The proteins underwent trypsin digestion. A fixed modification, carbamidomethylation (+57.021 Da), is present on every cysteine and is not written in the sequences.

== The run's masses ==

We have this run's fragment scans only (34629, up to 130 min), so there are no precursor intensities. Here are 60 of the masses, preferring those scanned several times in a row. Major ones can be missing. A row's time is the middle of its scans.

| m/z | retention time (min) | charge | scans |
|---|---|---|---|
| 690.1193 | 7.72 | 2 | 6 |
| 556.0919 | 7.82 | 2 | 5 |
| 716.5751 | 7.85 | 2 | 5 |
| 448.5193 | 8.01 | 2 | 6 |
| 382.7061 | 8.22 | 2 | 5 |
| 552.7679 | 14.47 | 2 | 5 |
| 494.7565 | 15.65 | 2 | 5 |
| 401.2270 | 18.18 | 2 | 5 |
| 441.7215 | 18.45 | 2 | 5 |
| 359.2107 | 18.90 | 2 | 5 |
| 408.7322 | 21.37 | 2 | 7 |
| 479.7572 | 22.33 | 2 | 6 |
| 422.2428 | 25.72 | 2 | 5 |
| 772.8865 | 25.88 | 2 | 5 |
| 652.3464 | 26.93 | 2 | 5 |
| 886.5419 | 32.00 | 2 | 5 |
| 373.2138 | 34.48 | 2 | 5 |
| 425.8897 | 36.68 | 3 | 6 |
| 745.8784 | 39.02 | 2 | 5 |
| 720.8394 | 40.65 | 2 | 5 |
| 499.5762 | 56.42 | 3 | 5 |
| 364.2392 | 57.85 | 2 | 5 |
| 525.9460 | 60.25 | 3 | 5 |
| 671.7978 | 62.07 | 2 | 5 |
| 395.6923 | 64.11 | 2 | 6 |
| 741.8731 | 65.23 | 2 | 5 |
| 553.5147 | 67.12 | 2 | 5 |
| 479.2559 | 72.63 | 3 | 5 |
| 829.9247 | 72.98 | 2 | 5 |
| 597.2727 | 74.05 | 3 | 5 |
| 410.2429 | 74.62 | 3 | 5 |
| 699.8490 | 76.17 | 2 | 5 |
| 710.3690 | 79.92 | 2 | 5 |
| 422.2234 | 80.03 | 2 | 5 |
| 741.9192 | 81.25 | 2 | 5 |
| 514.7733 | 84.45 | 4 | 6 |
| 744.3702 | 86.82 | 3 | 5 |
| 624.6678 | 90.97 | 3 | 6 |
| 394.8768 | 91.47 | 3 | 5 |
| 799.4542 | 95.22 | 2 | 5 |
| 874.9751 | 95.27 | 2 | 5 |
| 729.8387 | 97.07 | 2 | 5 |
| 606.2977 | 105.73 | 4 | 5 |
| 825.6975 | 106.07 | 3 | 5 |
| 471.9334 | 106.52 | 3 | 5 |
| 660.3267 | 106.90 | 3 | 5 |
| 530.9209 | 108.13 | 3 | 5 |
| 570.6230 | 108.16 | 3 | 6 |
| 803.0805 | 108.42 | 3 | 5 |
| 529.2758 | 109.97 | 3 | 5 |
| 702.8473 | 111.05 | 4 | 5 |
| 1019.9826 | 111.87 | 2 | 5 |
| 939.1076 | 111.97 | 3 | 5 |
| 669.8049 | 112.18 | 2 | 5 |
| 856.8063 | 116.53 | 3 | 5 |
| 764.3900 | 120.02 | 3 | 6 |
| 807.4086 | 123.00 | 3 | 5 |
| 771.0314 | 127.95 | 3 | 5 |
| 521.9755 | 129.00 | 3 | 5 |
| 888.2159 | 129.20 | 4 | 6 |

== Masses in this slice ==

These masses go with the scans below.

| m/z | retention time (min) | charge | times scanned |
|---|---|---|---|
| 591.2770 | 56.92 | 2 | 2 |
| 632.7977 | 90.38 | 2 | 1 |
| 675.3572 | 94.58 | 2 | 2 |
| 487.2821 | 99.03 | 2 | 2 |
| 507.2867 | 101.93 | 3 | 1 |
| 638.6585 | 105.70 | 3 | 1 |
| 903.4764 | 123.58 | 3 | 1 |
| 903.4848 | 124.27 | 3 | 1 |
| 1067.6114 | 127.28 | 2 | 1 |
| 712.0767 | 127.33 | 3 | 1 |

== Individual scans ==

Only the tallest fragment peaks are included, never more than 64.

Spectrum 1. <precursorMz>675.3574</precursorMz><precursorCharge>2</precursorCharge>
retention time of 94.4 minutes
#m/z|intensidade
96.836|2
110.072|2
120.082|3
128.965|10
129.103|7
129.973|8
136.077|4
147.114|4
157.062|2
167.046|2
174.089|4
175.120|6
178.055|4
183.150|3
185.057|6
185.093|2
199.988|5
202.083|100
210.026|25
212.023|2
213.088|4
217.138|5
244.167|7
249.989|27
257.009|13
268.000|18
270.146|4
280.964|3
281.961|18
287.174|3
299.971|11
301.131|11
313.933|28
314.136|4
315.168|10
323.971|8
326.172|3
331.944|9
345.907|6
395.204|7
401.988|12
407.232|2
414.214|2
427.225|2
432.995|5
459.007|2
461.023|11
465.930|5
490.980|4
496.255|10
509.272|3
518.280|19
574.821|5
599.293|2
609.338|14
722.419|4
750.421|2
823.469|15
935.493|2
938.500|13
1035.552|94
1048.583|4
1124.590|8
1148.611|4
Peptide: SNLPDTLLTGYR
Reliability: 99%
Peaks accounted for:
* 175.120 = y1 +R
* 395.204 = y3 +GY
* 496.255 = y4 +T
* 609.338 = y5 +L
* 722.419 = y6 +L
* 823.469 = y7 +T
* 938.500 = y8 +D
* 1035.552 = y9 +P
* 518.280 = y9^2+
* 574.821 = y10^2+ +L
* 202.083 = b2 +SN
* 315.168 = b3 +L
* 509.272 = y9-H2O^2+
* 185.057 = b2-NH3
* 174.089 = a2
* 287.174 = a3
* 185.093 = int. PD-CO
* 213.088 = int. PD
* 314.136 = int. PDT
* 326.172 = int. LPD
* 136.077 = imm. Y

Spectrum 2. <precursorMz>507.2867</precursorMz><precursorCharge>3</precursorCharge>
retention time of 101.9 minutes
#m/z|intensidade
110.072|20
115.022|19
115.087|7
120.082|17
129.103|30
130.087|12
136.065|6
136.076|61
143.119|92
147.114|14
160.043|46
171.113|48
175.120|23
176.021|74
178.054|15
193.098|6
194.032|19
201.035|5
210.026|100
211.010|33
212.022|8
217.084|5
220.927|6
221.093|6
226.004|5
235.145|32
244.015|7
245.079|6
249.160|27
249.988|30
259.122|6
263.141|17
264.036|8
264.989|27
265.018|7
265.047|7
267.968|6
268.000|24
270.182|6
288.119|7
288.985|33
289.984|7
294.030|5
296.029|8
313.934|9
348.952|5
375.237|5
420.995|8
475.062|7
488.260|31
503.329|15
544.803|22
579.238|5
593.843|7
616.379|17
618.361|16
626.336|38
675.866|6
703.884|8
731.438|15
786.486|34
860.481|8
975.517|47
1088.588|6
Peptide: IGYTDALGLAELRK
Reliability: 75%
Peaks accounted for:
* 147.114 = y1 +K
* 616.379 = y5
* 786.486 = y7 +GL
* 593.843 = y11^2+
* 703.884 = y13^2+ +GY
* 171.113 = b2 +IG
* 975.517 = b10
* 129.103 = y1-H2O
* 130.087 = y1-NH3
* 143.119 = a2
* 288.119 = int. TDA
* 136.076 = imm. Y
Probably co-isolated: GIVYIDEIDKISR (3+), giving y1 175.120, b3 270.182, y3 375.237, y4 503.329, y5 618.361, y6 731.438, y7 860.481

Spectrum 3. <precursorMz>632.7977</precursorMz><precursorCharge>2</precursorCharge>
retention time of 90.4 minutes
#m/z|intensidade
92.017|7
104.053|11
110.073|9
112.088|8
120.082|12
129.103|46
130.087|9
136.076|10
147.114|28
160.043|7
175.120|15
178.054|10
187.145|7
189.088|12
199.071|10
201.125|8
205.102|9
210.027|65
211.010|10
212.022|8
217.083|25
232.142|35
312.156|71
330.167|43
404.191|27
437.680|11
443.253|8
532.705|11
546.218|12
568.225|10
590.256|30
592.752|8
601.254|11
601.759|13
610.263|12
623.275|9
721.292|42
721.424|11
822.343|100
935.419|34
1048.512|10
Peptide: DTLLTMADGDGR
Reliability: 99%
Peaks accounted for:
* 175.120 = y1 +R
* 232.142 = y2 +G
* 404.191 = y4 +GD
* 590.256 = y6 +AD
* 721.292 = y7 +M
* 822.343 = y8 +T
* 1048.512 = y10 +LL
* 217.083 = b2 +DT
* 330.167 = b3 +L
* 443.253 = b4 +L
* 199.071 = b2-H2O
* 312.156 = b3-H2O
* 189.088 = a2
* 104.053 = imm. M
* 112.088 = imm. R-NH3

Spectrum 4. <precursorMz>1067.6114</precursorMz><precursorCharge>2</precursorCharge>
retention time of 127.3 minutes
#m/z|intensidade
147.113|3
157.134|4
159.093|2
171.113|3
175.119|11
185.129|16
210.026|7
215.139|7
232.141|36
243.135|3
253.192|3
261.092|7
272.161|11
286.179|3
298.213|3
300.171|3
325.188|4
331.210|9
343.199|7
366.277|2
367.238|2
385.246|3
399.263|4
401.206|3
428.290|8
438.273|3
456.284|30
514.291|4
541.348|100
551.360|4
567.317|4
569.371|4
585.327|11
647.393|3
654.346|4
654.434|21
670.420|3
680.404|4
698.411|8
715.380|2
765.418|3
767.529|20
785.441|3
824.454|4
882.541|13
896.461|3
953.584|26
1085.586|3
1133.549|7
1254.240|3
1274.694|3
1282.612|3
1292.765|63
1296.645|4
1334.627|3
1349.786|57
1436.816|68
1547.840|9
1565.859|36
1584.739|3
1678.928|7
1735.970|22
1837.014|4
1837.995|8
Peptide: LALTGLESGPELADLLPLVGR
Reliability: 99%
Peaks accounted for:
* 175.119 = y1 +R
* 232.141 = y2 +G
* 331.210 = y3 +V
* 541.348 = y5 +PL
* 654.434 = y6 +L
* 882.541 = y8 +DL
* 953.584 = y9 +A
* 1292.765 = y12 +PEL
* 1349.786 = y13 +G
* 1436.816 = y14 +S
* 1565.859 = y15 +E
* 1678.928 = y16 +L
* 1735.970 = y17 +G
* 1837.014 = y18 +T
* 185.129 = b2 +LA
* 298.213 = b3 +L
* 399.263 = b4 +T
* 456.284 = b5 +G
* 569.371 = b6 +L
* 698.411 = b7 +E
* 785.441 = b8 +S
* 1547.840 = y15-H2O
* 438.273 = b5-H2O
* 551.360 = b6-H2O
* 680.404 = b7-H2O
* 824.454 = b9-H2O
* 157.134 = a2
* 428.290 = a5
* 670.420 = a7
* 171.113 = int. GL
* 215.139 = int. LT
* 243.135 = int. LE
* 272.161 = int. LTG
* 286.179 = int. ALT
* 343.199 = int. ALTG
* 367.238 = int. PLVG
* 385.246 = int. LTGL
* 401.206 = int. TGLE

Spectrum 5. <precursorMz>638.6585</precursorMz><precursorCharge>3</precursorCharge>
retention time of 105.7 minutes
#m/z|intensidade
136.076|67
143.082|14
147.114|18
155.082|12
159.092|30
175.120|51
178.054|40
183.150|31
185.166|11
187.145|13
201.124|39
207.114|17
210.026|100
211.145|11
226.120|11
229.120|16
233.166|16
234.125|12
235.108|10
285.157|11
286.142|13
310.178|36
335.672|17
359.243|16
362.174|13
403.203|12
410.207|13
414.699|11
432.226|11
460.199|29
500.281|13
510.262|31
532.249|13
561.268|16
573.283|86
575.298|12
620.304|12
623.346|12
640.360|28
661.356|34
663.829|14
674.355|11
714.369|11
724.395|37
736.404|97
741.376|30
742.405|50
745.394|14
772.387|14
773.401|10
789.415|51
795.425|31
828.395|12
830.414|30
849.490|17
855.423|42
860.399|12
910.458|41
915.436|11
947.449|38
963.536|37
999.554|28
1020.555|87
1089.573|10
Peptide: VEGLWENSPIQANDLTK
Reliability: 90%
Peaks accounted for:
* 147.114 = y1 +K
* 661.356 = y6
* 789.415 = y7 +Q
* 999.554 = y9 +PI
* 500.281 = y9^2+
* 229.120 = b2 +VE
* 286.142 = b3 +G
* 828.395 = b7
* 772.387 = y7-NH3
* 201.124 = a2
* 159.092 = imm. W
Probably co-isolated: MRGDLPANFDATIAEYK (3+), giving y2 310.178, b4 460.199, y4 510.262, b5 573.283, y5 623.346, y6 724.395, b7 741.376, y7 795.425, b8 855.423, y8 910.458

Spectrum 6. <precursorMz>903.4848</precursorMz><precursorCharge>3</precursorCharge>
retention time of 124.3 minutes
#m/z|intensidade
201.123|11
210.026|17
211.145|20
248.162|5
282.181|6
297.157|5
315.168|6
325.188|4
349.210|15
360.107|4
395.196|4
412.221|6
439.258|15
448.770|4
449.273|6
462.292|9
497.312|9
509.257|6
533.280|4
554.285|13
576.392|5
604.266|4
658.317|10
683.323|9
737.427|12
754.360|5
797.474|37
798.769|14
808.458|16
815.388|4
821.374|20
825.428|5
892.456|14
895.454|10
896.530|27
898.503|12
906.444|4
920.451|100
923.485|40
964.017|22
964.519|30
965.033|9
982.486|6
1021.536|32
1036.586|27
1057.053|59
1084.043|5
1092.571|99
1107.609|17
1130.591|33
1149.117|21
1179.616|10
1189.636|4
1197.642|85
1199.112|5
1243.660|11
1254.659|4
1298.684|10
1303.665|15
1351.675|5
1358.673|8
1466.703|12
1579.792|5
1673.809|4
Peptide: LSNPIAADMSDMRPSLLPGLIAAAQR
Reliability: 90%
Peaks accounted for:
* 896.530 = y9
* 448.770 = y9^2+
* 797.474 = y15^2+
* 898.503 = y17^2+ +SD
* 964.017 = y18^2+ +M
* 1021.536 = y19^2+ +D
* 1057.053 = y20^2+ +A
* 1092.571 = y21^2+ +A
* 1149.117 = y22^2+ +I
* 1197.642 = y23^2+ +P
* 1254.659 = y24^2+ +N
* 201.123 = b2 +LS
* 315.168 = b3 +N
* 412.221 = b4 +P
* 1084.043 = y21-NH3^2+
* 297.157 = b3-H2O
* 395.196 = b4-NH3
* 982.486 = b10-H2O
* 211.145 = int. PI
* 282.181 = int. PIA
* 325.188 = int. NPI
* 964.519 = y18^2+ M+1
Probably co-isolated: DTGRVEYVPILDDEALDAFQLTTK (3+), giving y2 248.162, y3 349.210, y4 462.292, b6 658.317, y6 737.427, y7 808.458, b8 920.451, y8 923.485, y10 1107.609, b10 1130.591, y12 1351.675, y13 1466.703, y14 1579.792, b15 1673.809

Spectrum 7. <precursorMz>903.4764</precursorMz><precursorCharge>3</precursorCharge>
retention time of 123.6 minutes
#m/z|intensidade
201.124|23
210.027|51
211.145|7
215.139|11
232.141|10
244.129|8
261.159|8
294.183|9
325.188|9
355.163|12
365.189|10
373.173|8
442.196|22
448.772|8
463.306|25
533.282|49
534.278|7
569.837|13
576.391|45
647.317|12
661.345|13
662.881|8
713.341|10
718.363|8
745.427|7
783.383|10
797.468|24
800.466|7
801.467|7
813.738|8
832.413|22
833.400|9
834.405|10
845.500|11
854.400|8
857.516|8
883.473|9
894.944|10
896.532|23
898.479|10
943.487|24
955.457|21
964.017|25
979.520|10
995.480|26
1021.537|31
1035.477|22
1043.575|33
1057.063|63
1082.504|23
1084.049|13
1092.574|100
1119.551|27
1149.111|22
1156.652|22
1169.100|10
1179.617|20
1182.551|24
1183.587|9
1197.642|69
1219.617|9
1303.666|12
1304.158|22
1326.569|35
The same precursor as scan 6. The peaks in common include that scan's y9^2+, y15^2+, y18^2+, y19^2+, y20^2+, y21^2+, y22^2+ and y23^2+.
Peptide: LSNPIAADMSDMRPSLLPGLIAAAQR
Reliability: 90%
Peaks accounted for:
* 896.532 = y9
* 448.772 = y9^2+
* 797.468 = y15^2+
* 964.017 = y18^2+ +MSD
* 1021.537 = y19^2+ +D
* 1057.063 = y20^2+ +A
* 1092.574 = y21^2+ +A
* 1149.111 = y22^2+ +I
* 1197.642 = y23^2+ +P
* 201.124 = b2 +LS
* 1084.049 = y21-NH3^2+
* 325.188 = int. NPI

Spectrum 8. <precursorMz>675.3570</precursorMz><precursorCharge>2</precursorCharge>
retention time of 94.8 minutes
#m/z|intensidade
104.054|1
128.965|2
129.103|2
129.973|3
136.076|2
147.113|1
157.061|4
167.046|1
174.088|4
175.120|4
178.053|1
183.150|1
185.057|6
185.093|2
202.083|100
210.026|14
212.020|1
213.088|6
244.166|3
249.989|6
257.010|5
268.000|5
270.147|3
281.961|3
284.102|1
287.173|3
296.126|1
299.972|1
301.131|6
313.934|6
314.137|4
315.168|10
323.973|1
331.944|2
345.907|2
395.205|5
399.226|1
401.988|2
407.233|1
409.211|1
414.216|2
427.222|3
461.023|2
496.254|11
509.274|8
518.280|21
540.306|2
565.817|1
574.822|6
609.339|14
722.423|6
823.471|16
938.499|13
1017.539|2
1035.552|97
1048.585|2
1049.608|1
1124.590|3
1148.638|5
Same precursor as scan 1 and at about the same time. Shared peaks include scan 1's y4, y5, y6, y7, y8, y9, y9^2+ and y10^2+.
Peptide: SNLPDTLLTGYR
Reliability: 99%
Peaks accounted for:
* 175.120 = y1 +R
* 395.205 = y3 +GY
* 496.254 = y4 +T
* 609.339 = y5 +L
* 722.423 = y6 +L
* 823.471 = y7 +T
* 938.499 = y8 +D
* 1035.552 = y9 +P
* 518.280 = y9^2+
* 1148.638 = y10 +L
* 574.822 = y10^2+
* 202.083 = b2 +SN
* 315.168 = b3 +L
* 1017.539 = y9-H2O
* 509.274 = y9-H2O^2+
* 565.817 = y10-H2O^2+
* 185.057 = b2-NH3
* 174.088 = a2
* 287.173 = a3
* 185.093 = int. PD-CO
* 213.088 = int. PD
* 296.126 = int. PDT-H2O
* 314.137 = int. PDT
* 427.222 = int. LPDT
* 540.306 = int. PDTLL
* 136.076 = imm. Y

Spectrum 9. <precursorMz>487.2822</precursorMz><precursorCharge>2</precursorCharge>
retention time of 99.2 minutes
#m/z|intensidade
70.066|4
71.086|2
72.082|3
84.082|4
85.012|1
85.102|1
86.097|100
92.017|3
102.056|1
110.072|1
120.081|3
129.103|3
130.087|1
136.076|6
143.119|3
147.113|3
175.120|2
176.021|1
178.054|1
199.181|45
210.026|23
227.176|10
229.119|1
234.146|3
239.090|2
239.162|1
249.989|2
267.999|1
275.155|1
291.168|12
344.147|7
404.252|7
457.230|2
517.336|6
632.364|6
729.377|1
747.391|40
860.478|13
Peptide: LLDDLLGSK
Reliability: 99%
Peaks accounted for:
* 147.113 = y1 +K
* 234.146 = y2 +S
* 291.168 = y3 +G
* 404.252 = y4 +L
* 517.336 = y5 +L
* 632.364 = y6 +D
* 747.391 = y7 +D
* 860.478 = y8 +L
* 227.176 = b2 +LL
* 457.230 = b4 +DD
* 129.103 = y1-H2O
* 130.087 = y1-NH3
* 729.377 = y7-H2O
* 199.181 = a2
* 229.119 = int. LD
* 344.147 = int. LDD
* 84.082 = imm. K-NH3
* 86.097 = imm. L/I

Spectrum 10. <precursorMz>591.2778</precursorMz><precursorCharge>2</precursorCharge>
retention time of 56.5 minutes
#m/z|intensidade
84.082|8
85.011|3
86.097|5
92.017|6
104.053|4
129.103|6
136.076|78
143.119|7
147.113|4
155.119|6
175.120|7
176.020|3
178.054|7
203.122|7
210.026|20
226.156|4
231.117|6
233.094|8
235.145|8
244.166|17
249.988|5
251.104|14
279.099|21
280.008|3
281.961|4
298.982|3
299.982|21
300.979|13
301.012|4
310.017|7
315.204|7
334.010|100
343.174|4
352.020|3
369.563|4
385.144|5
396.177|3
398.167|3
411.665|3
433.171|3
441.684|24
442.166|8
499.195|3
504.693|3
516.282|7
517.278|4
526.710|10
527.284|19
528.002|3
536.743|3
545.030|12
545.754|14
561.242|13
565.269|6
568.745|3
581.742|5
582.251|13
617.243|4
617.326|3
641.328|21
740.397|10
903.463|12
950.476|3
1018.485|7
Peptide: YDYVNPDAPK
Reliability: 99%
Peaks accounted for:
* 147.113 = y1 +K
* 244.166 = y2 +P
* 315.204 = y3 +A
* 527.284 = y5 +PD
* 641.328 = y6 +N
* 740.397 = y7 +V
* 903.463 = y8 +Y
* 1018.485 = y9 +D
* 279.099 = b2 +YD
* 442.166 = b3 +Y
* 129.103 = y1-H2O
* 226.156 = y2-H2O
* 251.104 = a2
* 398.167 = int. NPDA
* 84.082 = imm. K-NH3
* 136.076 = imm. Y

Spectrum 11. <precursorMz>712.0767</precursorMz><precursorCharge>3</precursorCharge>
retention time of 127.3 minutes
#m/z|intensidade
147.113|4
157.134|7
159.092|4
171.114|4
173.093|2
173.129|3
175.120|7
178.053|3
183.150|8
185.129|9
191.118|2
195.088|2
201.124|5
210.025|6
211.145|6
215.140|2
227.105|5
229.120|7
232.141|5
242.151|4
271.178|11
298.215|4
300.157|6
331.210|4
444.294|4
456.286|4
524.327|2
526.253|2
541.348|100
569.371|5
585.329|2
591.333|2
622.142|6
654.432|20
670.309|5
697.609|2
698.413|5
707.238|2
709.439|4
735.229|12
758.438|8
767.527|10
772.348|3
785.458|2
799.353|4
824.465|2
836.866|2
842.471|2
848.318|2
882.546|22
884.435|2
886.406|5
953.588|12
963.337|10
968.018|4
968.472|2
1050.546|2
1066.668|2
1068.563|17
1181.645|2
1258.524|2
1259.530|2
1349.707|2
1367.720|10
Same neutral mass as scan 4, in a different charge state and at about the same time. Recurring here: that scan's b8, y1, y2, y3, y5, y6, y8 and y9.
Peptide: LALTGLESGPELADLLPLVGR
Reliability: 99%
Peaks accounted for:
* 175.120 = y1 +R
* 232.141 = y2 +G
* 331.210 = y3 +V
* 444.294 = y4 +L
* 541.348 = y5 +P
* 271.178 = y5^2+
* 654.432 = y6 +L
* 767.527 = y7 +L
* 882.546 = y8 +D
* 953.588 = y9 +A
* 1066.668 = y10 +L
* 185.129 = b2 +LA
* 298.215 = b3 +L
* 456.286 = b5 +TG
* 569.371 = b6 +L
* 698.413 = b7 +E
* 785.458 = b8 +S
* 842.471 = b9 +G
* 1068.563 = b11 +PE
* 1181.645 = b12 +L
* 1367.720 = b14 +AD
* 524.327 = y5-NH3
* 824.465 = b9-H2O
* 1050.546 = b11-H2O
* 1349.707 = b14-H2O
* 157.134 = a2
* 171.114 = int. GL
* 183.150 = int. LP-CO
* 201.124 = int. DL-CO
* 211.145 = int. LP
* 215.140 = int. LT
* 227.105 = int. PE
* 229.120 = int. DL
* 300.157 = int. GLE
* 526.253 = int. PELAD

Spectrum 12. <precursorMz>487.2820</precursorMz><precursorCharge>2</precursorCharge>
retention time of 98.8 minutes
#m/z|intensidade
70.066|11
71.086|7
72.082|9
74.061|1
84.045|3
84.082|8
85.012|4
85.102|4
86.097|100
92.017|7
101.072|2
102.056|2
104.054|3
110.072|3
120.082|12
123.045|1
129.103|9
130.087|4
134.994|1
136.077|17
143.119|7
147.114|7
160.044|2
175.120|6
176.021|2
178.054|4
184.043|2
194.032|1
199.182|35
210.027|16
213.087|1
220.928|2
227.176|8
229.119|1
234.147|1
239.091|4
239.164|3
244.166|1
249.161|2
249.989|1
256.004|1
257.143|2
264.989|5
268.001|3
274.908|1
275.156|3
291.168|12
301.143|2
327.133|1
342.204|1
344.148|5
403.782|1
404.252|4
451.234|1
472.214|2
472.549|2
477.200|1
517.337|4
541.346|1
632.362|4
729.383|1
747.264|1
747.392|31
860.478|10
The same precursor as scan 9 and at about the same time. Shared peaks include scan 9's y1, y2, y3, y4, y5, y6, y7 and y8.
Peptide: LLDDLLGSK
Reliability: 99%
Peaks accounted for:
* 147.114 = y1 +K
* 234.147 = y2 +S
* 291.168 = y3 +G
* 404.252 = y4 +L
* 517.337 = y5 +L
* 632.362 = y6 +D
* 747.392 = y7 +D
* 860.478 = y8 +L
* 227.176 = b2 +LL
* 342.204 = b3 +D
* 129.103 = y1-H2O
* 130.087 = y1-NH3
* 729.383 = y7-H2O
* 199.182 = a2
* 229.119 = int. LD
* 344.148 = int. LDD
* 84.082 = imm. K-NH3
* 86.097 = imm. L/I

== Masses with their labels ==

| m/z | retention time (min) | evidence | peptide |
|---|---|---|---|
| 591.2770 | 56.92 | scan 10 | YDYVNPDAPK |
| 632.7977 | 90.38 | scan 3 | DTLLTMADGDGR |
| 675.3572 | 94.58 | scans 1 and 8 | SNLPDTLLTGYR |
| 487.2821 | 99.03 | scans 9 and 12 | LLDDLLGSK |
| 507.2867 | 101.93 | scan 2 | IGYTDALGLAELRK (uncertain) |
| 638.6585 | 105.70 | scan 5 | VEGLWENSPIQANDLTK |
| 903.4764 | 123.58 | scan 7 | LSNPIAADMSDMRPSLLPGLIAAAQR |
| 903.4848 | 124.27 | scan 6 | LSNPIAADMSDMRPSLLPGLIAAAQR |
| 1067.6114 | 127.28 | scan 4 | LALTGLESGPELADLLPLVGR |
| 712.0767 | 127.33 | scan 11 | LALTGLESGPELADLLPLVGR |